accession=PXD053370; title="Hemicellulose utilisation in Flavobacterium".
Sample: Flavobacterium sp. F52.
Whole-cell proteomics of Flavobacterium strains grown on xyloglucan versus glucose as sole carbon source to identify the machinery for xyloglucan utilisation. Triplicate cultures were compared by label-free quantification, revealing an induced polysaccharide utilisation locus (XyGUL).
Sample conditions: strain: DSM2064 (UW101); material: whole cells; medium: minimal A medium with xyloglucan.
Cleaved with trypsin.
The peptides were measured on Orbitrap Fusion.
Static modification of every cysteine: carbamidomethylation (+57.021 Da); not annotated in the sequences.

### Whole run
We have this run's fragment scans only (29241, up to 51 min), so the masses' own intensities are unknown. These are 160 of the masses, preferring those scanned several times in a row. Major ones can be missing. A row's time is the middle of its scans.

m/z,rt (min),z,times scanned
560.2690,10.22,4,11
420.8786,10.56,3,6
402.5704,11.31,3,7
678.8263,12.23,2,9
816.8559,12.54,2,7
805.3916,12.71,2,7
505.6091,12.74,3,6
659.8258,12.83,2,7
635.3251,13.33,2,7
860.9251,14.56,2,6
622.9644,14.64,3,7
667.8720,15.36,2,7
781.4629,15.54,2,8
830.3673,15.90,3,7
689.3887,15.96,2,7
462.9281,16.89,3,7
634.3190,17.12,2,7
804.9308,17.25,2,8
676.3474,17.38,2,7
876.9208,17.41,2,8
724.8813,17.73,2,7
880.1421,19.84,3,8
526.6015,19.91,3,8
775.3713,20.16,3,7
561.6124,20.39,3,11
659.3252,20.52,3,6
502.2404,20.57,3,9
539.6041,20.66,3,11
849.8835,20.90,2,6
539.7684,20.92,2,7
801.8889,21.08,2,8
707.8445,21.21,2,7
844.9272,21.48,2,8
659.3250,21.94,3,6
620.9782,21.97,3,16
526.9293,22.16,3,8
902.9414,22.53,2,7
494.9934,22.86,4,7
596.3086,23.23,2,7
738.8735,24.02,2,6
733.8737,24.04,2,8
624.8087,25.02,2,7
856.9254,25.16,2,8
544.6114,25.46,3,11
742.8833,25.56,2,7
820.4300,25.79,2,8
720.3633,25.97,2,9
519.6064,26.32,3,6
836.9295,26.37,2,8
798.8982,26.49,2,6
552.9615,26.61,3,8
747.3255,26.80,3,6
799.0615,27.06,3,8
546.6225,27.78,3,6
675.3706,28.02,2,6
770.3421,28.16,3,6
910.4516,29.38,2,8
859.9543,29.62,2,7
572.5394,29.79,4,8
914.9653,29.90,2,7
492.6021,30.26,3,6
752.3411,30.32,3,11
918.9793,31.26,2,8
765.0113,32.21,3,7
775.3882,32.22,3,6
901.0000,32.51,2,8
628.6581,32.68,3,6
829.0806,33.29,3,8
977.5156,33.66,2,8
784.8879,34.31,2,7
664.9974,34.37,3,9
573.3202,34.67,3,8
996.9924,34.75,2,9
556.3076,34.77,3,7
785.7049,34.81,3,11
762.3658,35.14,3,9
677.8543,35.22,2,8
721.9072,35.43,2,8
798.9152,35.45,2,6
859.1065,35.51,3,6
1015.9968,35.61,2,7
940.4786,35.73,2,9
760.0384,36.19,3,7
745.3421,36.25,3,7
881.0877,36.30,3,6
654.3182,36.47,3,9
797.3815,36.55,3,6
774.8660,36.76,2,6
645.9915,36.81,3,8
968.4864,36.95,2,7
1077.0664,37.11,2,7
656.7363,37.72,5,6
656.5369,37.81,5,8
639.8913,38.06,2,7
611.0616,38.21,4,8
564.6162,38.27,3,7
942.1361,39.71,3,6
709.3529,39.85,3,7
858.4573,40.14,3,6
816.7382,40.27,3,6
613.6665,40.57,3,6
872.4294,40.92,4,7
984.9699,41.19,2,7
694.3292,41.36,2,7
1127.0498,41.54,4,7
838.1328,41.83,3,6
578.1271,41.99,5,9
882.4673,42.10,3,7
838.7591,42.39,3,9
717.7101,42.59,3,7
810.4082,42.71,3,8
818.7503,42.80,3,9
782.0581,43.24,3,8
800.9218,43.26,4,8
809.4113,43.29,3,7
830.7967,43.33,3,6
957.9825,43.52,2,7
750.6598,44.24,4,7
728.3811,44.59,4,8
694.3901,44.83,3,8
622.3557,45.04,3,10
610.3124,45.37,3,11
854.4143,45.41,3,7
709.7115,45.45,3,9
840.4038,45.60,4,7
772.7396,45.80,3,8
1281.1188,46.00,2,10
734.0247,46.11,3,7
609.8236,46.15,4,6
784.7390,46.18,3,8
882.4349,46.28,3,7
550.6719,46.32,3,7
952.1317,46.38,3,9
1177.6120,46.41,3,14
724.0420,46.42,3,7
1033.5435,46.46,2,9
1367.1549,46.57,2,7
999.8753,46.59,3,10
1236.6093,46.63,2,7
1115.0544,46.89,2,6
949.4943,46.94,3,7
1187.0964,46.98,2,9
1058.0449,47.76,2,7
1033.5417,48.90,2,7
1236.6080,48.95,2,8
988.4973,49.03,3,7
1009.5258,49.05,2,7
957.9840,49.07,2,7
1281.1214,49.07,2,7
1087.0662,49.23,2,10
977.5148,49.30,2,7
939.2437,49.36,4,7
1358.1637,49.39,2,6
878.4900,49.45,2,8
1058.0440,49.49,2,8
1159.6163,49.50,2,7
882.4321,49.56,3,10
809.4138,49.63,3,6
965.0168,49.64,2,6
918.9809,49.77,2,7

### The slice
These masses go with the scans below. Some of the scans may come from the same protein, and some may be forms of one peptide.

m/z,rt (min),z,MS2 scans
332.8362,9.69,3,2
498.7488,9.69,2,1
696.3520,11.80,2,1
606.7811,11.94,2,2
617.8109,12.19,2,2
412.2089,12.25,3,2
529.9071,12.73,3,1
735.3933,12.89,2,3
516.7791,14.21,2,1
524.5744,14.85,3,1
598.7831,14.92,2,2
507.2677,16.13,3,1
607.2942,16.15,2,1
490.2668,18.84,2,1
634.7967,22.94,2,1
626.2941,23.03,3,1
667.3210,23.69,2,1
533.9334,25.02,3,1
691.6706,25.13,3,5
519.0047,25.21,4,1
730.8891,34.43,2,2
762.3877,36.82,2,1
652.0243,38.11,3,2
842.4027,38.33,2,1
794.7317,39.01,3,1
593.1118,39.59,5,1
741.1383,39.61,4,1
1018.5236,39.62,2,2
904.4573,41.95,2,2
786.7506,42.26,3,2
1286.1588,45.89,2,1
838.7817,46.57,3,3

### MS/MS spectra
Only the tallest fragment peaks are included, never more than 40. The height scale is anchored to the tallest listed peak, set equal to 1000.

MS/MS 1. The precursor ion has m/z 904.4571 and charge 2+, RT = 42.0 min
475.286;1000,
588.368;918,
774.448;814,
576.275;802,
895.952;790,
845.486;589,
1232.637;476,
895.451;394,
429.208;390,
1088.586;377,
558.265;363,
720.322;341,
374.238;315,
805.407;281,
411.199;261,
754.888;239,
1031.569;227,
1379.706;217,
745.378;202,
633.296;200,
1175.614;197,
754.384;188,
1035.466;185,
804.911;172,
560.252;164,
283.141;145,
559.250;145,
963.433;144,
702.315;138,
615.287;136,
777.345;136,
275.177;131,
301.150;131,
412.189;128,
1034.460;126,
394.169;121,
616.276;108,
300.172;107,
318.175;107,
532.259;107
Ranking:
* AGATQFGSGWAWLTVQK (high, 99%)
Peak labels:
475.286;1000 y4,
588.368;918 y5,
774.448;814 y6,
576.275;802 b6,
895.952;790 p-17^2+,
845.486;589 y7,
1232.637;476 y11,
895.451;394 p-18^2+,
429.208;390 b5,
1088.586;377 y9,
558.265;363 b6-18,
720.322;341 b8,
374.238;315 y3,
805.407;281 y14^2+ isotope,
411.199;261 b5-18,
754.888;239 y13^2+ isotope,
1031.569;227 y8,
1379.706;217 y12,
745.378;202 y13-18^2+,
633.296;200 b7,
1175.614;197 y10,
754.384;188 y13^2+,
1035.466;185 ?,
804.911;172 y14^2+,
560.252;164 ?,
283.141;145 b4-18,
559.250;145 b6-17,
963.433;144 b10,
702.315;138 b8-18,
615.287;136 b7-18,
777.345;136 b9,
275.177;131 ?,
301.150;131 b4,
412.189;128 ?,
1034.460;126 b11,
394.169;121 ?,
616.276;108 b7-17,
300.172;107 internal-WL,
318.175;107 ?,
532.259;107 ?

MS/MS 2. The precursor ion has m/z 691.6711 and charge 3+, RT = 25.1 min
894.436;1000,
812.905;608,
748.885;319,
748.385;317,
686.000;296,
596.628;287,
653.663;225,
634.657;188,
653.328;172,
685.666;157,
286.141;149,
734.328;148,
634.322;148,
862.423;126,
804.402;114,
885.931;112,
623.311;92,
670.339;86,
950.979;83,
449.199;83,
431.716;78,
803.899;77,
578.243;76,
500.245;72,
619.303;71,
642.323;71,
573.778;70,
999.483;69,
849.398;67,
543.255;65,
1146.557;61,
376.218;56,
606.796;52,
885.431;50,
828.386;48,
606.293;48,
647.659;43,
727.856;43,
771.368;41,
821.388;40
Ranking:
* DGLYELHVFHKDQDQTK (high, 99%)
Peak labels:
894.436;1000 y14^2+,
812.905;608 y13^2+,
748.885;319 y12^2+ isotope,
748.385;317 y12^2+,
686.000;296 p-17^3+,
596.628;287 y14^3+,
653.663;225 y16^3+ isotope,
634.657;188 y15^3+ isotope,
653.328;172 y16^3+,
685.666;157 p-18^3+,
286.141;149 b3,
734.328;148 y6,
634.322;148 y15^3+,
862.423;126 y7,
804.402;114 y13-18^2+ isotope,
885.931;112 y14-17^2+,
623.311;92 y10^2+,
670.339;86 b11^2+,
950.979;83 y15^2+,
449.199;83 b4,
431.716;78 y7^2+,
803.899;77 y13-18^2+,
578.243;76 b5,
500.245;72 y8^2+,
619.303;71 y5,
642.323;71 ?,
573.778;70 y9^2+,
999.483;69 y8,
849.398;67 b14^2+,
543.255;65 internal-YELH,
1146.557;61 y9,
376.218;56 y3,
606.796;52 b10^2+ isotope,
885.431;50 y14-18^2+,
828.386;48 b7,
606.293;48 b10^2+,
647.659;43 ?,
727.856;43 b12^2+,
771.368;41 ?,
821.388;40 ?

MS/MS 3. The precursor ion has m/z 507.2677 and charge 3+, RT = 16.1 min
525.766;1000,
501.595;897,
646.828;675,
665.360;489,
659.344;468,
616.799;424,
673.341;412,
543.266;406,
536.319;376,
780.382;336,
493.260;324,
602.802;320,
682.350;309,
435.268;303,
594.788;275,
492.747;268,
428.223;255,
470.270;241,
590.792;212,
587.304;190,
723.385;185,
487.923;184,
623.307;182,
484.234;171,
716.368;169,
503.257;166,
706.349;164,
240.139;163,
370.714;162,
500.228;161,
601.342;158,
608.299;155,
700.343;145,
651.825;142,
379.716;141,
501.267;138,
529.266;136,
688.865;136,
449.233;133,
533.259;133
Ranking:
* ARLENRDETFIR (high, 99%)
Peak labels:
525.766;1000 y8^2+,
501.595;897 p-17^3+,
646.828;675 y10^2+,
665.360;489 y5,
659.344;468 ?,
616.799;424 b10^2+,
673.341;412 b11^2+,
543.266;406 b9^2+,
536.319;376 y4,
780.382;336 y6,
493.260;324 ?,
602.802;320 ?,
682.350;309 ?,
435.268;303 y3,
594.788;275 ?,
492.747;268 b8^2+,
428.223;255 b7^2+,
470.270;241 b4,
590.792;212 ?,
587.304;190 ?,
723.385;185 b6-17,
487.923;184 ?,
623.307;182 ?,
484.234;171 b8-17^2+,
716.368;169 y11-17^2+,
503.257;166 ?,
706.349;164 ?,
240.139;163 ?,
370.714;162 b6^2+,
500.228;161 ?,
601.342;158 ?,
608.299;155 ?,
700.343;145 ?,
651.825;142 ?,
379.716;141 ?,
501.267;138 p-18^3+,
529.266;136 ?,
688.865;136 ?,
449.233;133 ?,
533.259;133 ?

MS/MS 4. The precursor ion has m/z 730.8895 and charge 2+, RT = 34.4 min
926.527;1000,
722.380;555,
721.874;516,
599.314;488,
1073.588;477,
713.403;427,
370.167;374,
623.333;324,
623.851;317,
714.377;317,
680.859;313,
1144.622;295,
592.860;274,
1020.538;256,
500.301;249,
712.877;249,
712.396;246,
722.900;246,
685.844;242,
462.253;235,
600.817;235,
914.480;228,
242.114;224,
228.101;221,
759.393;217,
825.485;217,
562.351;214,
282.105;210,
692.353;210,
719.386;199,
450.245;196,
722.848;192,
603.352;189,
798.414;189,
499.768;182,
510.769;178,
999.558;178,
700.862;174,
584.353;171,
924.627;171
Ranking:
* TNTAFTLLHDVTK (high, 99%)
Peak labels:
926.527;1000 y8,
722.380;555 p-17^2+,
721.874;516 p-18^2+,
599.314;488 y5,
1073.588;477 y9,
713.403;427 ?,
370.167;374 b4-18,
623.333;324 ?,
623.851;317 ?,
714.377;317 ?,
680.859;313 ?,
1144.622;295 y10,
592.860;274 ?,
1020.538;256 ?,
500.301;249 ?,
712.877;249 ?,
712.396;246 y6,
722.900;246 ?,
685.844;242 ?,
462.253;235 y4,
600.817;235 ?,
914.480;228 ?,
242.114;224 ?,
228.101;221 ?,
759.393;217 ?,
825.485;217 y7,
562.351;214 ?,
282.105;210 ?,
692.353;210 ?,
719.386;199 ?,
450.245;196 ?,
722.848;192 ?,
603.352;189 ?,
798.414;189 ?,
499.768;182 ?,
510.769;178 ?,
999.558;178 ?,
700.862;174 ?,
584.353;171 ?,
924.627;171 ?

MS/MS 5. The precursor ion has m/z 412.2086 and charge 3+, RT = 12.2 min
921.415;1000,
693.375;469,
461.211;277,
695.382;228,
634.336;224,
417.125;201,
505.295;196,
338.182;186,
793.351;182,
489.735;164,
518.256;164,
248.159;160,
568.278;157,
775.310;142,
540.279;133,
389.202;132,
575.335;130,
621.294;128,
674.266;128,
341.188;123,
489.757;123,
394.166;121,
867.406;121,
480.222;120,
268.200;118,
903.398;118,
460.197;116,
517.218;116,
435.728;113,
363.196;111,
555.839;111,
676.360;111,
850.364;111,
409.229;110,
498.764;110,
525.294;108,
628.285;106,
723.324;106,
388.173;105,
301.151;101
Ranking:
* VTLGDDEKETK (high, 99%)
Peak labels:
921.415;1000 y8,
693.375;469 ?,
461.211;277 y8^2+,
695.382;228 ?,
634.336;224 y5,
417.125;201 internal-GDDE,
505.295;196 y4,
338.182;186 ?,
793.351;182 ?,
489.735;164 ?,
518.256;164 ?,
248.159;160 y2,
568.278;157 y10^2+,
775.310;142 ?,
540.279;133 ?,
389.202;132 ?,
575.335;130 ?,
621.294;128 ?,
674.266;128 ?,
341.188;123 ?,
489.757;123 ?,
394.166;121 ?,
867.406;121 ?,
480.222;120 ?,
268.200;118 ?,
903.398;118 y8-18,
460.197;116 ?,
517.218;116 ?,
435.728;113 ?,
363.196;111 ?,
555.839;111 ?,
676.360;111 ?,
850.364;111 ?,
409.229;110 ?,
498.764;110 ?,
525.294;108 ?,
628.285;106 ?,
723.324;106 ?,
388.173;105 ?,
301.151;101 ?

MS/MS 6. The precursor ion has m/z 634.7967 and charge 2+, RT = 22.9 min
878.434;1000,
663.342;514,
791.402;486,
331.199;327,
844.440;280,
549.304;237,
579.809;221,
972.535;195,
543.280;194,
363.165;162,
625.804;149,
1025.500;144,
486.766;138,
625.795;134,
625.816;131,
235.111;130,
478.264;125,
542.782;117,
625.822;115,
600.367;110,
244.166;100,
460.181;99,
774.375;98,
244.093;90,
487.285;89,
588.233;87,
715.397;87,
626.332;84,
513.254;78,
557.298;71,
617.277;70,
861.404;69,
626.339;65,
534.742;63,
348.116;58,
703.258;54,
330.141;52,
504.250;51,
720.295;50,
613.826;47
Ranking:
* AGDFSQNAFSPK (high, 99%)
Peak labels:
878.434;1000 y8,
663.342;514 y6,
791.402;486 y7,
331.199;327 y3,
844.440;280 ?,
549.304;237 y5,
579.809;221 ?,
972.535;195 ?,
543.280;194 ?,
363.165;162 internal-FSQ,
625.804;149 ?,
1025.500;144 y9,
486.766;138 ?,
625.795;134 p-18^2+,
625.816;131 ?,
235.111;130 ?,
478.264;125 y4,
542.782;117 ?,
625.822;115 ?,
600.367;110 ?,
244.166;100 y2,
460.181;99 b5-18,
774.375;98 y7-17,
244.093;90 b3,
487.285;89 ?,
588.233;87 b6-18,
715.397;87 ?,
626.332;84 ?,
513.254;78 y9^2+,
557.298;71 ?,
617.277;70 ?,
861.404;69 y8-17,
626.339;65 ?,
534.742;63 ?,
348.116;58 ?,
703.258;54 b7-17,
330.141;52 internal-SQN,
504.250;51 y9-18^2+,
720.295;50 b7,
613.826;47 ?

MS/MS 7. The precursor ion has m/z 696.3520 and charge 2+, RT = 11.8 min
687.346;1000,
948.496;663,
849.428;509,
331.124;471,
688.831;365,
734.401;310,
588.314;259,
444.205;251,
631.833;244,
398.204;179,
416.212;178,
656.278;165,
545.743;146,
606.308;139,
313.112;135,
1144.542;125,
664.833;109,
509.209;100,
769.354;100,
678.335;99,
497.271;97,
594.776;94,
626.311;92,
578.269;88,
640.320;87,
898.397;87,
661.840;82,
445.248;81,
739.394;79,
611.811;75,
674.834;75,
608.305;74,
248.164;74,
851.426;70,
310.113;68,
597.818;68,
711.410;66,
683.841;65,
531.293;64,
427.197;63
Ranking:
* ESNIVDKTQETK (high, 99%)
Peak labels:
687.346;1000 p-18^2+,
948.496;663 y8,
849.428;509 y7,
331.124;471 b3,
688.831;365 ?,
734.401;310 y6,
588.314;259 y10^2+,
444.205;251 b4,
631.833;244 y11^2+,
398.204;179 ?,
416.212;178 y7-18^2+,
656.278;165 ?,
545.743;146 ?,
606.308;139 y5,
313.112;135 b3-18,
1144.542;125 b10,
664.833;109 ?,
509.209;100 ?,
769.354;100 ?,
678.335;99 ?,
497.271;97 ?,
594.776;94 ?,
626.311;92 ?,
578.269;88 ?,
640.320;87 ?,
898.397;87 ?,
661.840;82 ?,
445.248;81 ?,
739.394;79 ?,
611.811;75 ?,
674.834;75 ?,
608.305;74 ?,
248.164;74 ?,
851.426;70 ?,
310.113;68 ?,
597.818;68 ?,
711.410;66 ?,
683.841;65 ?,
531.293;64 y9^2+,
427.197;63 ?

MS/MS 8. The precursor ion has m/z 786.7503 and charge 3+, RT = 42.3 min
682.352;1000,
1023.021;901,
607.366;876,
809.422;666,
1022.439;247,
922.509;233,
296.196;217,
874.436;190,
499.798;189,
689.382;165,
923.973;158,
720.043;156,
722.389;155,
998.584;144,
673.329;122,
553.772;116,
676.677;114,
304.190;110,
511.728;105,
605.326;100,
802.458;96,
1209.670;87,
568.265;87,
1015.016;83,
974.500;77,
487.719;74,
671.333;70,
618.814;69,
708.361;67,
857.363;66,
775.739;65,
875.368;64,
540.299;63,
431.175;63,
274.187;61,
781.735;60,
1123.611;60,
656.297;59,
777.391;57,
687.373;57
Ranking:
* LSIPTVNNFYSSLISDPHVVR (high, 99%)
Peak labels:
682.352;1000 y18^3+,
1023.021;901 y18^2+,
607.366;876 y5,
809.422;666 y7,
1022.439;247 ?,
922.509;233 y8,
296.196;217 b3-18,
874.436;190 y15^2+,
499.798;189 ?,
689.382;165 ?,
923.973;158 y16^2+,
720.043;156 y19^3+,
722.389;155 y6,
998.584;144 ?,
673.329;122 internal-PTVNNF,
553.772;116 ?,
676.677;114 ?,
304.190;110 y5^2+,
511.728;105 ?,
605.326;100 y11^2+,
802.458;96 ?,
1209.670;87 y11,
568.265;87 ?,
1015.016;83 ?,
974.500;77 y17^2+,
487.719;74 ?,
671.333;70 ?,
618.814;69 ?,
708.361;67 ?,
857.363;66 ?,
775.739;65 ?,
875.368;64 ?,
540.299;63 ?,
431.175;63 ?,
274.187;61 y2,
781.735;60 ?,
1123.611;60 ?,
656.297;59 ?,
777.391;57 ?,
687.373;57 ?
Probable second peptide in the scan: MNHYETVFILNPVLSEVQVK, charge 3, m/z 787.41; its peaks: y6 689.382, b7 875.368, y9 998.584, b8 1022.439

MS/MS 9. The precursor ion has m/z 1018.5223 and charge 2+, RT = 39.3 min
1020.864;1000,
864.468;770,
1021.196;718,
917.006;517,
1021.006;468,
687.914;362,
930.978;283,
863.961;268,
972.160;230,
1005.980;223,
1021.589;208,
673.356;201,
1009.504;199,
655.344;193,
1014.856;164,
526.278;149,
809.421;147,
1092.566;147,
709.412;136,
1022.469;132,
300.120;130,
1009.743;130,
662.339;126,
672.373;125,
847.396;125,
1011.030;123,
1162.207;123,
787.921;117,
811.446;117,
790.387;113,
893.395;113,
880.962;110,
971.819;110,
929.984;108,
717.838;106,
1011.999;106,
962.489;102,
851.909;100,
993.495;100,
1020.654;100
Ranking: unassigned

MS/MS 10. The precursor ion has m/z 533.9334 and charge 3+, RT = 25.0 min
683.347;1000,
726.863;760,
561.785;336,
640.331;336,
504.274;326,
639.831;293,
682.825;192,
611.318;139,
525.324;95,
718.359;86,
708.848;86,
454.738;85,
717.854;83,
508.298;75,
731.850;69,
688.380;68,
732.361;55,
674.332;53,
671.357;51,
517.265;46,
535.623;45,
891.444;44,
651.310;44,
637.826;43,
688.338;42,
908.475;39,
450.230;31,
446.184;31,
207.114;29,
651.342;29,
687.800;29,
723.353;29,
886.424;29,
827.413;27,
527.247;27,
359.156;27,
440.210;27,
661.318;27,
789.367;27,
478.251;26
Ranking:
* FSSGVDVGYYPRPR (high, 99%)
Peak labels:
683.347;1000 y12^2+,
726.863;760 y13^2+,
561.785;336 y9^2+,
640.331;336 y11^2+ isotope,
504.274;326 y8^2+,
639.831;293 y11^2+,
682.825;192 ?,
611.318;139 y10^2+,
525.324;95 y4,
718.359;86 y13-18^2+ isotope,
708.848;86 ?,
454.738;85 y7^2+,
717.854;83 y13-18^2+,
508.298;75 y4-17,
731.850;69 ?,
688.380;68 y5,
732.361;55 ?,
674.332;53 ?,
671.357;51 y5-17,
517.265;46 ?,
535.623;45 ?,
891.444;44 y7-17,
651.310;44 ?,
637.826;43 ?,
688.338;42 ?,
908.475;39 y7,
450.230;31 ?,
446.184;31 ?,
207.114;29 a2,
651.342;29 ?,
687.800;29 ?,
723.353;29 ?,
886.424;29 ?,
827.413;27 ?,
527.247;27 ?,
359.156;27 internal-SGVD,
440.210;27 ?,
661.318;27 ?,
789.367;27 ?,
478.251;26 ?

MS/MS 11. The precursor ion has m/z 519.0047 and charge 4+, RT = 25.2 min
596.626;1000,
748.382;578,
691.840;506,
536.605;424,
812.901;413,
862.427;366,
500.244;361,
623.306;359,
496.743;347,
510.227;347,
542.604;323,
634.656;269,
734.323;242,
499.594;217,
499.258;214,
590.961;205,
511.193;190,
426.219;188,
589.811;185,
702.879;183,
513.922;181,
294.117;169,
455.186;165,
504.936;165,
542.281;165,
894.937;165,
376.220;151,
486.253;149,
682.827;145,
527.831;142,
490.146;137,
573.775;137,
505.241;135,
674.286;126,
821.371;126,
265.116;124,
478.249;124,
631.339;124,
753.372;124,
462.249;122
The same neutral mass as scan 2, in a different charge state and at about the same time. The peaks in common include that scan's y6, y7, y8^2+, y9^2+, y10^2+, y12^2+, y13^2+ and y14^3+.
Ranking:
* DGLYELHVFHKDQDQTK (high, 99%)
Peak labels:
596.626;1000 y14^3+,
748.382;578 y12^2+,
691.840;506 y11^2+,
536.605;424 ?,
812.901;413 y13^2+,
862.427;366 y7,
500.244;361 y8^2+,
623.306;359 y10^2+,
496.743;347 ?,
510.227;347 ?,
542.604;323 ?,
634.656;269 ?,
734.323;242 y6,
499.594;217 y12^3+ isotope,
499.258;214 y12^3+,
590.961;205 ?,
511.193;190 ?,
426.219;188 ?,
589.811;185 ?,
702.879;183 ?,
513.922;181 ?,
294.117;169 ?,
455.186;165 ?,
504.936;165 ?,
542.281;165 y13^3+,
894.937;165 ?,
376.220;151 y3,
486.253;149 ?,
682.827;145 y11-18^2+,
527.831;142 ?,
490.146;137 ?,
573.775;137 y9^2+,
505.241;135 ?,
674.286;126 ?,
821.371;126 ?,
265.116;124 ?,
478.249;124 ?,
631.339;124 ?,
753.372;124 ?,
462.249;122 ?

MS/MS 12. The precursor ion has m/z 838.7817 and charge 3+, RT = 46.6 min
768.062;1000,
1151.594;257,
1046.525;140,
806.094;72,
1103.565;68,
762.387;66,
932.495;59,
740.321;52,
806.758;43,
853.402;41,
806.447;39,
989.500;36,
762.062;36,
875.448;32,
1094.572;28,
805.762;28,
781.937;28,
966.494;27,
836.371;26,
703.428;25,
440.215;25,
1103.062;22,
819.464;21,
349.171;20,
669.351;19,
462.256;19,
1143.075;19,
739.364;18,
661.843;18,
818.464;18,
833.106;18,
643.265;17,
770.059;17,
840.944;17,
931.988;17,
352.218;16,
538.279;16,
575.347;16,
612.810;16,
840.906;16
Ranking:
* VIPINDNGELIIEEFDKLLSDK (high, 99%)
Peak labels:
768.062;1000 y20^3+,
1151.594;257 y20^2+,
1046.525;140 y18^2+,
806.094;72 y21^3+ isotope,
1103.565;68 ?,
762.387;66 ?,
932.495;59 ?,
740.321;52 ?,
806.758;43 ?,
853.402;41 ?,
806.447;39 ?,
989.500;36 y17^2+,
762.062;36 ?,
875.448;32 ?,
1094.572;28 y9,
805.762;28 y21^3+,
781.937;28 y13^2+,
966.494;27 ?,
836.371;26 ?,
703.428;25 y6,
440.215;25 internal-PIND,
1103.062;22 y19^2+,
819.464;21 ?,
349.171;20 y3,
669.351;19 ?,
462.256;19 y4,
1143.075;19 y20-17^2+,
739.364;18 ?,
661.843;18 ?,
818.464;18 y7,
833.106;18 p-17^3+,
643.265;17 ?,
770.059;17 ?,
840.944;17 ?,
931.988;17 y16^2+,
352.218;16 y6^2+,
538.279;16 ?,
575.347;16 y5,
612.810;16 ?,
840.906;16 ?

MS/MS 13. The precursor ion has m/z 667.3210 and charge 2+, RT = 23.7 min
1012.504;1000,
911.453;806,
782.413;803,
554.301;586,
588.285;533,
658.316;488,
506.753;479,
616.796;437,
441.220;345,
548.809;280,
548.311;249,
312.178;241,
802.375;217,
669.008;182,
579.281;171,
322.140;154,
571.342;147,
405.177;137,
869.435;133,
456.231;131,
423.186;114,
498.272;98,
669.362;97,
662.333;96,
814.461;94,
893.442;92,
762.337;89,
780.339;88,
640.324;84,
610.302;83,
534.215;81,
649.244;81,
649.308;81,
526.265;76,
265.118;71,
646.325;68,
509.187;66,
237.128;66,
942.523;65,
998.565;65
Ranking:
* TGYTEDLLEHR (high, 99%)
Peak labels:
1012.504;1000 y8,
911.453;806 y7,
782.413;803 y6,
554.301;586 y4,
588.285;533 y9^2+,
658.316;488 p-18^2+,
506.753;479 y8^2+,
616.796;437 y10^2+,
441.220;345 y3,
548.809;280 ?,
548.311;249 ?,
312.178;241 y2,
802.375;217 ?,
669.008;182 ?,
579.281;171 y9-18^2+,
322.140;154 b3,
571.342;147 ?,
405.177;137 b4-18,
869.435;133 ?,
456.231;131 y7^2+,
423.186;114 b4,
498.272;98 ?,
669.362;97 ?,
662.333;96 ?,
814.461;94 ?,
893.442;92 ?,
762.337;89 b7-18,
780.339;88 b7,
640.324;84 ?,
610.302;83 ?,
534.215;81 b5-18,
649.244;81 b6-18,
649.308;81 ?,
526.265;76 ?,
265.118;71 internal-YT,
646.325;68 ?,
509.187;66 internal-YTED,
237.128;66 ?,
942.523;65 ?,
998.565;65 ?

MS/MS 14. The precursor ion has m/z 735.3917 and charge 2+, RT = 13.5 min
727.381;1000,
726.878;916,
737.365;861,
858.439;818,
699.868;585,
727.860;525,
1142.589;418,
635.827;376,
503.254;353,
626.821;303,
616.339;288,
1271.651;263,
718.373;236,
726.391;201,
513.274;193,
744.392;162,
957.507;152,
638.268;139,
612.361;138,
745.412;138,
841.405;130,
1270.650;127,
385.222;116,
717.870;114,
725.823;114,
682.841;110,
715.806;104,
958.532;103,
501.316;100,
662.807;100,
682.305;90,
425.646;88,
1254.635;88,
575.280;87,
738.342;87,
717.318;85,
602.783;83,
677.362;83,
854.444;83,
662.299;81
Ranking:
* AKQGQVNQLNVDR (high, 99%)
Peak labels:
727.381;1000 y6-17,
726.878;916 p-17^2+,
737.365;861 ?,
858.439;818 y7,
699.868;585 y12^2+,
727.860;525 ?,
1142.589;418 y10,
635.827;376 y11^2+,
503.254;353 y4,
626.821;303 y11-18^2+,
616.339;288 y5,
1271.651;263 ?,
718.373;236 ?,
726.391;201 b7,
513.274;193 b5,
744.392;162 y6,
957.507;152 y8,
638.268;139 ?,
612.361;138 ?,
745.412;138 ?,
841.405;130 y7-17,
1270.650;127 y11,
385.222;116 b4,
717.870;114 ?,
725.823;114 ?,
682.841;110 ?,
715.806;104 ?,
958.532;103 ?,
501.316;100 ?,
662.807;100 ?,
682.305;90 ?,
425.646;88 ?,
1254.635;88 ?,
575.280;87 ?,
738.342;87 ?,
717.318;85 ?,
602.783;83 ?,
677.362;83 ?,
854.444;83 b8,
662.299;81 ?

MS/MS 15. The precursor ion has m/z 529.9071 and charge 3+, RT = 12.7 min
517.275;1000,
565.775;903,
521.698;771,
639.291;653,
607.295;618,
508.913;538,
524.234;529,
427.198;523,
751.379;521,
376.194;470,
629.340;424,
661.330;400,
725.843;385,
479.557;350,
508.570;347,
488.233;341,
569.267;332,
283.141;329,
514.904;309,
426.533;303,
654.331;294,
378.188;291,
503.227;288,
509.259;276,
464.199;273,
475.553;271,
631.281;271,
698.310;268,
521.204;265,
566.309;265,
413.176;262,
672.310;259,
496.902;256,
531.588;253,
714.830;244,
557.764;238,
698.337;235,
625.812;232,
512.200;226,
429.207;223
Ranking:
* YFM[Oxidation]HQNPHNLDR (fairly high, 90%)
Peak labels:
517.275;1000 y4,
565.775;903 y9^2+,
521.698;771 ?,
639.291;653 y10^2+,
607.295;618 y10-64^2+,
508.913;538 ?,
524.234;529 p-17^3+,
427.198;523 ?,
751.379;521 y6,
376.194;470 y6^2+,
629.340;424 ?,
661.330;400 ?,
725.843;385 ?,
479.557;350 ?,
508.570;347 ?,
488.233;341 y8-18^2+,
569.267;332 ?,
283.141;329 a2,
514.904;309 ?,
426.533;303 y10^3+,
654.331;294 y5,
378.188;291 ?,
503.227;288 ?,
509.259;276 ?,
464.199;273 ?,
475.553;271 y11^3+,
631.281;271 ?,
698.310;268 ?,
521.204;265 ?,
566.309;265 ?,
413.176;262 ?,
672.310;259 ?,
496.902;256 ?,
531.588;253 ?,
714.830;244 ?,
557.764;238 ?,
698.337;235 ?,
625.812;232 ?,
512.200;226 ?,
429.207;223 ?

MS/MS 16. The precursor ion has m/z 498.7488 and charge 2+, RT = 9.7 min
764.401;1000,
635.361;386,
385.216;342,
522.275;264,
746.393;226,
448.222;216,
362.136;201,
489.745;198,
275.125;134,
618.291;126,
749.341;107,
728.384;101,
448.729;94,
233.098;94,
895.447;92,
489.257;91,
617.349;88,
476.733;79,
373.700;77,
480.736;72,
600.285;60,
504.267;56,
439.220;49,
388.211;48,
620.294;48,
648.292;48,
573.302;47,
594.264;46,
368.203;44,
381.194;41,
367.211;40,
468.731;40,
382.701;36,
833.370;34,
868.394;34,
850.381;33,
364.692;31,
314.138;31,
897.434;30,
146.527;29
Ranking:
* TMEIHHTK (high, 99%)
Peak labels:
764.401;1000 y6,
635.361;386 y5,
385.216;342 y3,
522.275;264 y4,
746.393;226 y6-18,
448.222;216 y7^2+,
362.136;201 b3,
489.745;198 p-18^2+,
275.125;134 internal-HH,
618.291;126 ?,
749.341;107 b6,
728.384;101 ?,
448.729;94 ?,
233.098;94 b2,
895.447;92 y7,
489.257;91 internal-IHHT,
617.349;88 y5-18,
476.733;79 ?,
373.700;77 y6-18^2+,
480.736;72 ?,
600.285;60 ?,
504.267;56 y4-18,
439.220;49 y7-18^2+,
388.211;48 internal-IHH,
620.294;48 ?,
648.292;48 ?,
573.302;47 ?,
594.264;46 b5-18,
368.203;44 ?,
381.194;41 ?,
367.211;40 y3-18,
468.731;40 ?,
382.701;36 y6^2+,
833.370;34 ?,
868.394;34 ?,
850.381;33 b7,
364.692;31 ?,
314.138;31 ?,
897.434;30 ?,
146.527;29 ?

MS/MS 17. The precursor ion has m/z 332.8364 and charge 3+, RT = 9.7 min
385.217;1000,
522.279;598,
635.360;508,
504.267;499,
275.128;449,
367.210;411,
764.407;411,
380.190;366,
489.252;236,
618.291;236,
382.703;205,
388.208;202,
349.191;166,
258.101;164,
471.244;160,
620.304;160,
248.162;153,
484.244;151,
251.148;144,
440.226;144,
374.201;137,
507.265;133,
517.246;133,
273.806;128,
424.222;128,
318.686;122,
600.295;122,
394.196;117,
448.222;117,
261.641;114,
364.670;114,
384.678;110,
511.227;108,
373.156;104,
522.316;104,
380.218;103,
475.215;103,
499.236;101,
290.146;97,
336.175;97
The same neutral mass as scan 16, in a different charge state and at about the same time. The peaks in common include that scan's y3, y4, y5, y6, y6^2+ and y7^2+.
Ranking:
* TMEIHHTK (high, 99%)
Peak labels:
385.217;1000 y3,
522.279;598 y4,
635.360;508 y5,
504.267;499 y4-18,
275.128;449 ?,
367.210;411 y3-18,
764.407;411 y6,
380.190;366 internal-EIH,
489.252;236 internal-IHHT,
618.291;236 ?,
382.703;205 y6^2+,
388.208;202 internal-IHH,
349.191;166 ?,
258.101;164 ?,
471.244;160 ?,
620.304;160 ?,
248.162;153 y2,
484.244;151 ?,
251.148;144 internal-IH,
440.226;144 ?,
374.201;137 ?,
507.265;133 ?,
517.246;133 internal-EIHH,
273.806;128 ?,
424.222;128 ?,
318.686;122 ?,
600.295;122 ?,
394.196;117 ?,
448.222;117 y7^2+,
261.641;114 y4^2+,
364.670;114 ?,
384.678;110 ?,
511.227;108 internal-MEIH,
373.156;104 ?,
522.316;104 ?,
380.218;103 ?,
475.215;103 b4,
499.236;101 ?,
290.146;97 ?,
336.175;97 ?

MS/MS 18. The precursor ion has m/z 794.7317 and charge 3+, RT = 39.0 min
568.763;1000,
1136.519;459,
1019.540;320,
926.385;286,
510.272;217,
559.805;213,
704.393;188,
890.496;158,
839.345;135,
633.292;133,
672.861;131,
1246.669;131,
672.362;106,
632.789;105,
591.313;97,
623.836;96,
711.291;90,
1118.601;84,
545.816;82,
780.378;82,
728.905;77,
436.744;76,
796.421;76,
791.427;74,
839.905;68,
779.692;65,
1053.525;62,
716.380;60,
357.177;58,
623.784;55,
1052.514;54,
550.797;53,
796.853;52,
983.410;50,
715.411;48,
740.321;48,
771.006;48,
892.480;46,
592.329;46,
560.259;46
Ranking:
* KDFSIISVEVQPLSQEDYER (high, 99%)
Peak labels:
568.763;1000 y9^2+,
1136.519;459 y9,
1019.540;320 b9,
926.385;286 y7,
510.272;217 b9^2+,
559.805;213 b10^2+,
704.393;188 b6,
890.496;158 b8,
839.345;135 y6,
633.292;133 y10^2+ isotope,
672.861;131 b12^2+ isotope,
1246.669;131 b11,
672.362;106 b12^2+,
632.789;105 y10^2+,
591.313;97 b5,
623.836;96 b11^2+,
711.291;90 y5,
1118.601;84 b10,
545.816;82 ?,
780.378;82 ?,
728.905;77 b13^2+,
436.744;76 b8-18^2+,
796.421;76 ?,
791.427;74 b7,
839.905;68 y14^2+,
779.692;65 ?,
1053.525;62 ?,
716.380;60 ?,
357.177;58 internal-EVQ,
623.784;55 y10-18^2+,
1052.514;54 ?,
550.797;53 b10-18^2+,
796.853;52 ?,
983.410;50 ?,
715.411;48 ?,
740.321;48 ?,
771.006;48 ?,
892.480;46 ?,
592.329;46 ?,
560.259;46 ?

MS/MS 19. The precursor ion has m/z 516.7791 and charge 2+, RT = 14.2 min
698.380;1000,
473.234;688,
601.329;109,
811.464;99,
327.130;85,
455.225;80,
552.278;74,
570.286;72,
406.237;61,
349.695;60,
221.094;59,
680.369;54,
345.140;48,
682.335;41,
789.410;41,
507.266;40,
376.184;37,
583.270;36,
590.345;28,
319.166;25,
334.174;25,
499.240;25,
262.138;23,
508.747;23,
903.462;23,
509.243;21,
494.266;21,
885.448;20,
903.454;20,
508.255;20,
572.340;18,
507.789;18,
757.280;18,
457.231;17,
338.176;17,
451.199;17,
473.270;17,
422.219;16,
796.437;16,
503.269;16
Ranking:
* GYIPKPGGDK with an M+1 precursor (fairly high, 90%)
Peak labels:
698.380;1000 y7,
473.234;688 y5,
601.329;109 y6,
811.464;99 y8,
327.130;85 internal-PGGD,
455.225;80 y5-18,
552.278;74 internal-PKPGGD,
570.286;72 ?,
406.237;61 y8^2+,
349.695;60 y7^2+,
221.094;59 b2,
680.369;54 y7-18,
345.140;48 ?,
682.335;41 ?,
789.410;41 ?,
507.266;40 p-18^2+,
376.184;37 y4,
583.270;36 ?,
590.345;28 ?,
319.166;25 y3,
334.174;25 b3,
499.240;25 ?,
262.138;23 y2,
508.747;23 ?,
903.462;23 ?,
509.243;21 ?,
494.266;21 ?,
885.448;20 b9,
903.454;20 ?,
508.255;20 ?,
572.340;18 ?,
507.789;18 ?,
757.280;18 ?,
457.231;17 ?,
338.176;17 ?,
451.199;17 ?,
473.270;17 ?,
422.219;16 ?,
796.437;16 ?,
503.269;16 ?

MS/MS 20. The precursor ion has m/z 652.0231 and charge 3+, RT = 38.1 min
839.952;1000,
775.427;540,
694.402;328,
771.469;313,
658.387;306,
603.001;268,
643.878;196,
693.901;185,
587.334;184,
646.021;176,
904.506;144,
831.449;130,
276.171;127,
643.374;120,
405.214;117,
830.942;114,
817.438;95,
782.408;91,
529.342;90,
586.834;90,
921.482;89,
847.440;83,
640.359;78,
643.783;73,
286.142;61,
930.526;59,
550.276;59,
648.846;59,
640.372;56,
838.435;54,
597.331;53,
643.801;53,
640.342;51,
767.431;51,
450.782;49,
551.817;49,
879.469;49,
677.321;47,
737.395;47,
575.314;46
Ranking:
* FKEYTLASDKLEQLLR (high, 99%)
Peak labels:
839.952;1000 y14^2+,
775.427;540 y13^2+,
694.402;328 ?,
771.469;313 y6,
658.387;306 y5,
603.001;268 y15^3+,
643.878;196 ?,
693.901;185 y12^2+,
587.334;184 ?,
646.021;176 p-18^3+,
904.506;144 ?,
831.449;130 y14-17^2+,
276.171;127 b2,
643.374;120 y11^2+,
405.214;117 b3,
830.942;114 y14-18^2+,
817.438;95 ?,
782.408;91 b6,
529.342;90 y4,
586.834;90 y10^2+,
921.482;89 ?,
847.440;83 ?,
640.359;78 ?,
643.783;73 ?,
286.142;61 ?,
930.526;59 ?,
550.276;59 ?,
648.846;59 b11^2+,
640.372;56 y5-18,
838.435;54 ?,
597.331;53 ?,
643.801;53 ?,
640.342;51 ?,
767.431;51 ?,
450.782;49 ?,
551.817;49 ?,
879.469;49 ?,
677.321;47 ?,
737.395;47 ?,
575.314;46 ?

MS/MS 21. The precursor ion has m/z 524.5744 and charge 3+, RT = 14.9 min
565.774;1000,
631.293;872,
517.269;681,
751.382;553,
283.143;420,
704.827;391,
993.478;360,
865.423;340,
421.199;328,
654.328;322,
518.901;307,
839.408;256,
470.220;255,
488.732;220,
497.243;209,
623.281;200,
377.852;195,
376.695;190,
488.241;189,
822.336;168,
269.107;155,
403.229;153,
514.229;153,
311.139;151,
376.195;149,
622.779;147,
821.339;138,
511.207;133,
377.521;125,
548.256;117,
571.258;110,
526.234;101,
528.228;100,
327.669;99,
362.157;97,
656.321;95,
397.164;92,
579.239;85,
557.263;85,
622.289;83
Against scan 15, this peptide measures about 16.00 Da lighter. Shared peaks include that scan's y4, y5, y6, y6^2+ and y9^2+. Shifted by that mass, divided by the ion's charge: scan 15's y10^2+ to 631.293, y10^3+ to 421.199, y11^3+ to 470.220.
Ranking:
* YFMHQNPHNLDR (high, 99%)
Peak labels:
565.774;1000 y9^2+,
631.293;872 y10^2+,
517.269;681 y4,
751.382;553 y6,
283.143;420 a2,
704.827;391 y11^2+,
993.478;360 y8,
865.423;340 y7,
421.199;328 y10^3+,
654.328;322 y5,
518.901;307 p-17^3+,
839.408;256 ?,
470.220;255 y11^3+,
488.732;220 y8-17^2+,
497.243;209 y8^2+,
623.281;200 y10-17^2+ isotope,
377.852;195 ?,
376.695;190 ?,
488.241;189 y8-18^2+,
822.336;168 ?,
269.107;155 internal-MH,
403.229;153 y3,
514.229;153 ?,
311.139;151 b2,
376.195;149 y6^2+,
622.779;147 y10-17^2+,
821.339;138 b6,
511.207;133 internal-MHQN,
377.521;125 y9^3+,
548.256;117 ?,
571.258;110 ?,
526.234;101 ?,
528.228;100 b8^2+,
327.669;99 y5^2+,
362.157;97 ?,
656.321;95 ?,
397.164;92 internal-MHQ,
579.239;85 b4,
557.263;85 y9-17^2+,
622.289;83 y10-18^2+

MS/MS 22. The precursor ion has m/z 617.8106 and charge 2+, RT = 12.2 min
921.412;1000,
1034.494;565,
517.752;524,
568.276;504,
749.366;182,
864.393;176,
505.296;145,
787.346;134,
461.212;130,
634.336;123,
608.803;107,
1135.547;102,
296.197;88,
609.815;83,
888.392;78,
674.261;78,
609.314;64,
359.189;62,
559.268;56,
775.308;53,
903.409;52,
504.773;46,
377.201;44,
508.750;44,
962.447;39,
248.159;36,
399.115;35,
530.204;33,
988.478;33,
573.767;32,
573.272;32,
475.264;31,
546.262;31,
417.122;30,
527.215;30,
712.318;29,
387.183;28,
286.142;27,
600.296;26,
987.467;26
The same neutral mass as scan 5, at another charge and at about the same time. Shared peaks include that scan's y2, y4, y5, y8, y8^2+ and y10^2+.
Ranking:
* VTLGDDEKETK (high, 99%)
Peak labels:
921.412;1000 y8,
1034.494;565 y9,
517.752;524 y9^2+,
568.276;504 y10^2+,
749.366;182 y6,
864.393;176 y7,
505.296;145 y4,
787.346;134 ?,
461.212;130 y8^2+,
634.336;123 y5,
608.803;107 p-18^2+,
1135.547;102 y10,
296.197;88 b3-18,
609.815;83 ?,
888.392;78 ?,
674.261;78 ?,
609.314;64 ?,
359.189;62 y3-18,
559.268;56 y10-18^2+,
775.308;53 ?,
903.409;52 y8-18,
504.773;46 ?,
377.201;44 y3,
508.750;44 y9-18^2+,
962.447;39 ?,
248.159;36 y2,
399.115;35 ?,
530.204;33 ?,
988.478;33 ?,
573.767;32 ?,
573.272;32 ?,
475.264;31 ?,
546.262;31 ?,
417.122;30 internal-GDDE,
527.215;30 ?,
712.318;29 b7-18,
387.183;28 internal-EKE,
286.142;27 ?,
600.296;26 ?,
987.467;26 b9

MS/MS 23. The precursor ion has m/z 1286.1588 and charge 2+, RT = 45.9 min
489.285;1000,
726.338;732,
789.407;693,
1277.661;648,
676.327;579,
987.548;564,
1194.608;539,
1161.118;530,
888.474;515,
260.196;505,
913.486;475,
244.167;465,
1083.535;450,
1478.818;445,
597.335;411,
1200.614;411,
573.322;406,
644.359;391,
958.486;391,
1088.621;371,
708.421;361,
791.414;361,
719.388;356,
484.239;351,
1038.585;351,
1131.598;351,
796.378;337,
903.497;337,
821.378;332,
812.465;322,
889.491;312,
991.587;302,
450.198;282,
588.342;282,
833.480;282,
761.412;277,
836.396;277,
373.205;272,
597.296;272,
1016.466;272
Ranking:
* YFSGDISSILISQLTNSTASLEPK (low, 60%)
Peak labels:
489.285;1000 ?,
726.338;732 ?,
789.407;693 ?,
1277.661;648 p-17^2+,
676.327;579 ?,
987.548;564 ?,
1194.608;539 ?,
1161.118;530 ?,
888.474;515 ?,
260.196;505 ?,
913.486;475 ?,
244.167;465 y2,
1083.535;450 b10,
1478.818;445 ?,
597.335;411 ?,
1200.614;411 ?,
573.322;406 y5,
644.359;391 y6,
958.486;391 ?,
1088.621;371 ?,
708.421;361 ?,
791.414;361 ?,
719.388;356 ?,
484.239;351 ?,
1038.585;351 ?,
1131.598;351 ?,
796.378;337 ?,
903.497;337 ?,
821.378;332 ?,
812.465;322 ?,
889.491;312 ?,
991.587;302 ?,
450.198;282 ?,
588.342;282 ?,
833.480;282 ?,
761.412;277 ?,
836.396;277 ?,
373.205;272 y3,
597.296;272 ?,
1016.466;272 ?
Probable second peptide in the scan: YSPNTIIVVVSNPMDTMTYLALK, charge 2, m/z 1285.66; its peaks: y2 260.196, b6 676.327, b7 789.407, b8 888.474, b9 987.548

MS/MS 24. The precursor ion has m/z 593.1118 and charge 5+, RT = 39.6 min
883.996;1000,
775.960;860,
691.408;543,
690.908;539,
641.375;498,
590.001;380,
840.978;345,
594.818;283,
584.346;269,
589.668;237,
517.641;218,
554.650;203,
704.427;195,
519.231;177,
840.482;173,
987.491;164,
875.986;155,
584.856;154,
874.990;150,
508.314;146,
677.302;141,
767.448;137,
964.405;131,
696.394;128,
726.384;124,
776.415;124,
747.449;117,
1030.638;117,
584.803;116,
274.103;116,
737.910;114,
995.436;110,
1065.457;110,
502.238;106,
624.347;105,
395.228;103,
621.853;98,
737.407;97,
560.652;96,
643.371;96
Ranking:
* TGFSHFFNGSISEGLVNHAVRPVITFK (high, 99%)
Peak labels:
883.996;1000 y16^2+,
775.960;860 y14^2+,
691.408;543 y12^2+ isotope,
690.908;539 y12^2+,
641.375;498 y11^2+,
590.001;380 y16^3+ isotope,
840.978;345 y15^2+ isotope,
594.818;283 ?,
584.346;269 y10^2+,
589.668;237 y16^3+,
517.641;218 y14^3+,
554.650;203 ?,
704.427;195 y6,
519.231;177 internal-FSHF,
840.482;173 y15^2+,
987.491;164 ?,
875.986;155 ?,
584.856;154 ?,
874.990;150 y16-18^2+,
508.314;146 y4,
677.302;141 b6,
767.448;137 y14-17^2+,
964.405;131 ?,
696.394;128 ?,
726.384;124 ?,
776.415;124 ?,
747.449;117 y13^2+,
1030.638;117 y9,
584.803;116 ?,
274.103;116 internal-SEG,
737.910;114 ?,
995.436;110 b9,
1065.457;110 ?,
502.238;106 ?,
624.347;105 ?,
395.228;103 y3,
621.853;98 ?,
737.407;97 ?,
560.652;96 y15^3+,
643.371;96 ?

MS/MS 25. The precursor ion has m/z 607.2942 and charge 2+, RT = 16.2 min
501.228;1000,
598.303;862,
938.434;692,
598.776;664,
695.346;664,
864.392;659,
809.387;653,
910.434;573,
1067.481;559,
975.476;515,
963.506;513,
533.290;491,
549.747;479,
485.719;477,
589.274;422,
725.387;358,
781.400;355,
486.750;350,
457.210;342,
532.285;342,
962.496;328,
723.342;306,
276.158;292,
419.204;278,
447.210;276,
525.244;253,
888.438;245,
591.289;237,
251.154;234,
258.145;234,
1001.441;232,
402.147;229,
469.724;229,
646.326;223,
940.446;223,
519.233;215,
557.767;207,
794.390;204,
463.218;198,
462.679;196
Ranking:
* FRDLYNEEK (high, 99%)
Peak labels:
501.228;1000 y4-18,
598.303;862 p-18^2+,
938.434;692 b7,
598.776;664 p-17^2+,
695.346;664 b5,
864.392;659 ?,
809.387;653 b6,
910.434;573 a7,
1067.481;559 b8,
975.476;515 ?,
963.506;513 ?,
533.290;491 ?,
549.747;479 ?,
485.719;477 ?,
589.274;422 ?,
725.387;358 ?,
781.400;355 a6,
486.750;350 ?,
457.210;342 ?,
532.285;342 b4,
962.496;328 ?,
723.342;306 ?,
276.158;292 y2,
419.204;278 b3,
447.210;276 ?,
525.244;253 b8-18^2+,
888.438;245 ?,
591.289;237 ?,
251.154;234 ?,
258.145;234 y2-18,
1001.441;232 ?,
402.147;229 ?,
469.724;229 b7^2+,
646.326;223 ?,
940.446;223 ?,
519.233;215 y4,
557.767;207 ?,
794.390;204 ?,
463.218;198 ?,
462.679;196 ?

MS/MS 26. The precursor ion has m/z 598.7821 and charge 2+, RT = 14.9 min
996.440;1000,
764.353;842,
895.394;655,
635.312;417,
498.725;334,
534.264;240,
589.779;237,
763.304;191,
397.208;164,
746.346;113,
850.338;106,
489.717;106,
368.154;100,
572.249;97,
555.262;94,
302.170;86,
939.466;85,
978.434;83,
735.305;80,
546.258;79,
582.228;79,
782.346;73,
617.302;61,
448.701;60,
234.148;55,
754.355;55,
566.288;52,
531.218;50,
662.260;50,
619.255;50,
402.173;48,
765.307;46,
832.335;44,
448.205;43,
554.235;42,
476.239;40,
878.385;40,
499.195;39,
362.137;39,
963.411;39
Ranking:
* SLTMETHYSK (high, 99%)
Peak labels:
996.440;1000 y8,
764.353;842 y6,
895.394;655 y7,
635.312;417 y5,
498.725;334 y8^2+,
534.264;240 y4,
589.779;237 p-18^2+,
763.304;191 ?,
397.208;164 y3,
746.346;113 y6-18,
850.338;106 ?,
489.717;106 y8-18^2+,
368.154;100 internal-ETH,
572.249;97 ?,
555.262;94 y9^2+,
302.170;86 b3,
939.466;85 ?,
978.434;83 y8-18,
735.305;80 ?,
546.258;79 y9-18^2+,
582.228;79 ?,
782.346;73 b7-18,
617.302;61 y5-18,
448.701;60 ?,
234.148;55 ?,
754.355;55 ?,
566.288;52 ?,
531.218;50 internal-ETHY,
662.260;50 ?,
619.255;50 ?,
402.173;48 internal-THY,
765.307;46 ?,
832.335;44 ?,
448.205;43 y7^2+,
554.235;42 ?,
476.239;40 ?,
878.385;40 ?,
499.195;39 internal-METH,
362.137;39 internal-TME,
963.411;39 b8

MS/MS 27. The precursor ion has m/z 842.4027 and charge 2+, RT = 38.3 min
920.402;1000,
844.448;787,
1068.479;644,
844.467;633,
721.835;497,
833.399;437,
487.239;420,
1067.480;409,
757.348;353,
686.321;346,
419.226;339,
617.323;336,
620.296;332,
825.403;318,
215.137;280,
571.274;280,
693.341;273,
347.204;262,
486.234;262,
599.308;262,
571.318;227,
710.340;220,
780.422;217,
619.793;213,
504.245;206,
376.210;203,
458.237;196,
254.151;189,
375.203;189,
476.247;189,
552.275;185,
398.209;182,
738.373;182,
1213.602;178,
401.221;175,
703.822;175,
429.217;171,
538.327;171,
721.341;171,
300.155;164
Ranking:
* ELGFGIFYADGHTEK (high, 99%)
Peak labels:
920.402;1000 y8,
844.448;787 ?,
1068.479;644 ?,
844.467;633 ?,
721.835;497 ?,
833.399;437 p-18^2+,
487.239;420 ?,
1067.480;409 y9,
757.348;353 y7,
686.321;346 ?,
419.226;339 ?,
617.323;336 b6,
620.296;332 ?,
825.403;318 ?,
215.137;280 a2,
571.274;280 ?,
693.341;273 ?,
347.204;262 ?,
486.234;262 b5-18,
599.308;262 ?,
571.318;227 ?,
710.340;220 ?,
780.422;217 ?,
619.793;213 ?,
504.245;206 b5,
376.210;203 ?,
458.237;196 ?,
254.151;189 ?,
375.203;189 internal-LGFG,
476.247;189 a5,
552.275;185 ?,
398.209;182 ?,
738.373;182 ?,
1213.602;178 ?,
401.221;175 ?,
703.822;175 ?,
429.217;171 b4-18,
538.327;171 ?,
721.341;171 y13^2+,
300.155;164 b3

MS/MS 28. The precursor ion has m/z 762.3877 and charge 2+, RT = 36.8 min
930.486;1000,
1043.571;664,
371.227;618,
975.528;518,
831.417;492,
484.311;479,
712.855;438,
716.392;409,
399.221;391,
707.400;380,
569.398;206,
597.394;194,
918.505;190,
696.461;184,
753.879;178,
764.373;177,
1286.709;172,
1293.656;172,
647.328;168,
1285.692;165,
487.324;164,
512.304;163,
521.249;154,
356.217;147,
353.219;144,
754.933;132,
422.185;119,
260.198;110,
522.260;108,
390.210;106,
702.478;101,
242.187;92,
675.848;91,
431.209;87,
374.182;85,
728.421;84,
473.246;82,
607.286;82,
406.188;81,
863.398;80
Ranking:
* VMGGGFGGCTINLIK (fairly high, 90%)
Peak labels:
930.486;1000 ?,
1043.571;664 ?,
371.227;618 ?,
975.528;518 y9,
831.417;492 ?,
484.311;479 ?,
712.855;438 y14^2+,
716.392;409 ?,
399.221;391 ?,
707.400;380 ?,
569.398;206 ?,
597.394;194 ?,
918.505;190 y8,
696.461;184 ?,
753.879;178 p-17^2+,
764.373;177 ?,
1286.709;172 ?,
1293.656;172 y13,
647.328;168 y13^2+,
1285.692;165 ?,
487.324;164 y4,
512.304;163 ?,
521.249;154 ?,
356.217;147 ?,
353.219;144 ?,
754.933;132 ?,
422.185;119 ?,
260.198;110 y2,
522.260;108 ?,
390.210;106 ?,
702.478;101 ?,
242.187;92 y2-18,
675.848;91 ?,
431.209;87 ?,
374.182;85 ?,
728.421;84 ?,
473.246;82 ?,
607.286;82 ?,
406.188;81 ?,
863.398;80 ?

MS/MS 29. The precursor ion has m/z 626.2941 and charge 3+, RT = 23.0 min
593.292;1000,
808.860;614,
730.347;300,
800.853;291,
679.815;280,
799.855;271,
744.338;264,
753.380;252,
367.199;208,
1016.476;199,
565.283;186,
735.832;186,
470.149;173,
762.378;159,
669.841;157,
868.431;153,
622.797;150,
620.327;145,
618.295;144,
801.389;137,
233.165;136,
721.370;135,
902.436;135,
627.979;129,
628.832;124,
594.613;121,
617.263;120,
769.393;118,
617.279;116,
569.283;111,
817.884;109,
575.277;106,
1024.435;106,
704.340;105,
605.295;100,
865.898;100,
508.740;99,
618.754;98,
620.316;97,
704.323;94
Ranking:
* FIEENDLNTAHPEYGK (high, 99%)
Peak labels:
593.292;1000 y5,
808.860;614 y14^2+,
730.347;300 y6,
800.853;291 ?,
679.815;280 y12^2+,
799.855;271 y14-18^2+,
744.338;264 y13^2+,
753.380;252 ?,
367.199;208 y3,
1016.476;199 y9,
565.283;186 y10^2+,
735.832;186 y13-17^2+,
470.149;173 ?,
762.378;159 ?,
669.841;157 ?,
868.431;153 ?,
622.797;150 y11^2+,
620.327;145 ?,
618.295;144 ?,
801.389;137 y7,
233.165;136 a2,
721.370;135 ?,
902.436;135 y8,
627.979;129 ?,
628.832;124 ?,
594.613;121 ?,
617.263;120 ?,
769.393;118 ?,
617.279;116 ?,
569.283;111 ?,
817.884;109 ?,
575.277;106 y5-18,
1024.435;106 ?,
704.340;105 ?,
605.295;100 ?,
865.898;100 b15^2+,
508.740;99 y9^2+,
618.754;98 ?,
620.316;97 ?,
704.323;94 ?

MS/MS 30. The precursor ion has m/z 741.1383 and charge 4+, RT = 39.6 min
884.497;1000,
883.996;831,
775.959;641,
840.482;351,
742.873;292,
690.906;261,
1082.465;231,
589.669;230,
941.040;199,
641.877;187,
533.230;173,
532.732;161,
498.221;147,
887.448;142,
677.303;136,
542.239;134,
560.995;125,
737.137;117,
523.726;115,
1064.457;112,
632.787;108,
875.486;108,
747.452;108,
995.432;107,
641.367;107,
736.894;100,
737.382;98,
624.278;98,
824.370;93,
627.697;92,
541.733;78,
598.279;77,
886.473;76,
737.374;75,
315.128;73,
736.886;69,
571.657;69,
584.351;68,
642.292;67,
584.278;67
Same neutral mass as scan 24, in a different charge state and at about the same time. Shared peaks include that scan's y10^2+, y11^2+, y12^2+, y13^2+, y14^2+, y15^2+, y16^2+ and y16^3+.
Ranking:
* TGFSHFFNGSISEGLVNHAVRPVITFK (fairly high, 90%)
Peak labels:
884.497;1000 y16^2+ isotope,
883.996;831 y16^2+,
775.959;641 y14^2+,
840.482;351 y15^2+,
742.873;292 ?,
690.906;261 y12^2+,
1082.465;231 b10,
589.669;230 y16^3+,
941.040;199 ?,
641.877;187 ?,
533.230;173 b10-18^2+ isotope,
532.732;161 b10-18^2+,
498.221;147 b9^2+,
887.448;142 ?,
677.303;136 b6,
542.239;134 ?,
560.995;125 ?,
737.137;117 p-17^4+ isotope,
523.726;115 ?,
1064.457;112 b10-18,
632.787;108 b12-18^2+,
875.486;108 y16-17^2+,
747.452;108 y13^2+,
995.432;107 b9,
641.367;107 y11^2+,
736.894;100 ?,
737.382;98 p-17^4+ 2nd isotope,
624.278;98 ?,
824.370;93 b7,
627.697;92 ?,
541.733;78 b10^2+,
598.279;77 b11^2+,
886.473;76 ?,
737.374;75 ?,
315.128;73 ?,
736.886;69 p-17^4+,
571.657;69 ?,
584.351;68 y10^2+,
642.292;67 ?,
584.278;67 ?

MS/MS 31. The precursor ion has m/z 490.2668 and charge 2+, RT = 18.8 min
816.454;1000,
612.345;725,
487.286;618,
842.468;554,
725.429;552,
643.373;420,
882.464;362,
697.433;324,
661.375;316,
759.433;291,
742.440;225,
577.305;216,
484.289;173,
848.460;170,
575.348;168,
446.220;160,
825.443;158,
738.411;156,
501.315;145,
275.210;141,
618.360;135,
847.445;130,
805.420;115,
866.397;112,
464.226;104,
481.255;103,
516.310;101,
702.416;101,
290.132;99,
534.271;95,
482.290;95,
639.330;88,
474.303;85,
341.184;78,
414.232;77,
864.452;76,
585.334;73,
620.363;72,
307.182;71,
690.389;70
Ranking:
* YGGSVLIDR (fairly high, 90%)
Peak labels:
816.454;1000 y8,
612.345;725 ?,
487.286;618 ?,
842.468;554 ?,
725.429;552 ?,
643.373;420 ?,
882.464;362 ?,
697.433;324 ?,
661.375;316 ?,
759.433;291 y7,
742.440;225 ?,
577.305;216 b6,
484.289;173 ?,
848.460;170 ?,
575.348;168 ?,
446.220;160 ?,
825.443;158 ?,
738.411;156 ?,
501.315;145 ?,
275.210;141 ?,
618.360;135 ?,
847.445;130 ?,
805.420;115 b8,
866.397;112 ?,
464.226;104 ?,
481.255;103 p-18^2+,
516.310;101 y4,
702.416;101 y6,
290.132;99 ?,
534.271;95 ?,
482.290;95 ?,
639.330;88 ?,
474.303;85 ?,
341.184;78 ?,
414.232;77 ?,
864.452;76 ?,
585.334;73 ?,
620.363;72 ?,
307.182;71 ?,
690.389;70 b7
Probable second peptide in the scan: PGSYTISVR, charge 2, m/z 490.26; its peaks: y4 474.303, y6 738.411, y7 825.443, y8 882.464

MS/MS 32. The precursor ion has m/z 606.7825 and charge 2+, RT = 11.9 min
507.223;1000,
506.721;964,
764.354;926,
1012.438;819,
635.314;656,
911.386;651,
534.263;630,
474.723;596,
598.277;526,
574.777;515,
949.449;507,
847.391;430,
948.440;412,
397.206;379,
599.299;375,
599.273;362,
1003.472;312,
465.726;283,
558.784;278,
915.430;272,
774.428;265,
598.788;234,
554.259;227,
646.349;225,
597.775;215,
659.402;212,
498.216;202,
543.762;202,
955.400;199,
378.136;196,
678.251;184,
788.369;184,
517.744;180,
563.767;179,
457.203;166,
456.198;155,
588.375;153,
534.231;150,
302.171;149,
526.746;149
Compared with scan 26, the neutral mass is about 16.00 Da heavier. The peaks in common include that scan's b3, y3, y4, y5 and y6. Shifted by that mass, divided by the ion's charge: that scan's y7 to 911.386, y7^2+ to 456.198, y8 to 1012.438, y8^2+ to 506.721.
Ranking:
* SLTM[Oxidation]ETHYSK (high, 99%)
Peak labels:
507.223;1000 y8^2+ isotope,
506.721;964 y8^2+,
764.354;926 y6,
1012.438;819 y8,
635.314;656 y5,
911.386;651 y7,
534.263;630 y4,
474.723;596 y8-64^2+,
598.277;526 ?,
574.777;515 p-64^2+,
949.449;507 ?,
847.391;430 y7-64,
948.440;412 y8-64,
397.206;379 y3,
599.299;375 ?,
599.273;362 ?,
1003.472;312 ?,
465.726;283 ?,
558.784;278 ?,
915.430;272 ?,
774.428;265 ?,
598.788;234 ?,
554.259;227 y9-18^2+,
646.349;225 ?,
597.775;215 p-18^2+,
659.402;212 ?,
498.216;202 ?,
543.762;202 ?,
955.400;199 ?,
378.136;196 ?,
678.251;184 ?,
788.369;184 ?,
517.744;180 ?,
563.767;179 ?,
457.203;166 ?,
456.198;155 y7^2+,
588.375;153 ?,
534.231;150 ?,
302.171;149 b3,
526.746;149 ?

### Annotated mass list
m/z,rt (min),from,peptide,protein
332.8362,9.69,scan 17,TMEIHHTK,Superoxide dismutase (A0A444W2F7)
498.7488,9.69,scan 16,TMEIHHTK,Superoxide dismutase (A0A444W2F7)
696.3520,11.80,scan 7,ESNIVDKTQETK,-
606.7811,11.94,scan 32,SLTM[Oxidation]ETHYSK,-
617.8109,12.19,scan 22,VTLGDDEKETK,-
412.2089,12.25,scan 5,VTLGDDEKETK,-
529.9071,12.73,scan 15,YFM[Oxidation]HQNPHNLDR,-
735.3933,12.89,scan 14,AKQGQVNQLNVDR,-
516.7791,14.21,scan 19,GYIPKPGGDK with an M+1 precursor,murA
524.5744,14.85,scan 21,YFMHQNPHNLDR,-
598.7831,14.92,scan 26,SLTMETHYSK,-
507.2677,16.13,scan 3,ARLENRDETFIR,-
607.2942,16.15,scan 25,FRDLYNEEK,-
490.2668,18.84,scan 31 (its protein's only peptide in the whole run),YGGSVLIDR,1-acyl-sn-glycerol-3-phosphate acyltransferase (A0ABY0LCP0) (rests on one peptide)
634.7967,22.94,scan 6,AGDFSQNAFSPK,-
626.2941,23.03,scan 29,FIEENDLNTAHPEYGK,-
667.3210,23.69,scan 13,TGYTEDLLEHR,-
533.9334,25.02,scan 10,FSSGVDVGYYPRPR,-
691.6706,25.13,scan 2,DGLYELHVFHKDQDQTK,-
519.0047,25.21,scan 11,DGLYELHVFHKDQDQTK,-
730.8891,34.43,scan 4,TNTAFTLLHDVTK,-
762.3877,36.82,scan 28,VMGGGFGGCTINLIK,-
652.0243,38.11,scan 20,FKEYTLASDKLEQLLR,-
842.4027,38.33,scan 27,ELGFGIFYADGHTEK,-
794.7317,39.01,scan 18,KDFSIISVEVQPLSQEDYER,-
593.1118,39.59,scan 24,TGFSHFFNGSISEGLVNHAVRPVITFK,-
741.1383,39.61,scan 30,TGFSHFFNGSISEGLVNHAVRPVITFK,-
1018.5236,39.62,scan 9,unassigned,-
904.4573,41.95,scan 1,AGATQFGSGWAWLTVQK,Superoxide dismutase (A0A444W2F7)
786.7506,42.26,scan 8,LSIPTVNNFYSSLISDPHVVR,-
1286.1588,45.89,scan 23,YFSGDISSILISQLTNSTASLEPK (uncertain),-
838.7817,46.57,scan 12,VIPINDNGELIIEEFDKLLSDK,-

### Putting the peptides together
- Scans 1, 16 and 17: 2 peptides of Superoxide dismutase (NU08_0729, A0A444W2F7, Flavobacterium anhuiense). These scans cover residues 23-30 and 117-133 of its 203 residues.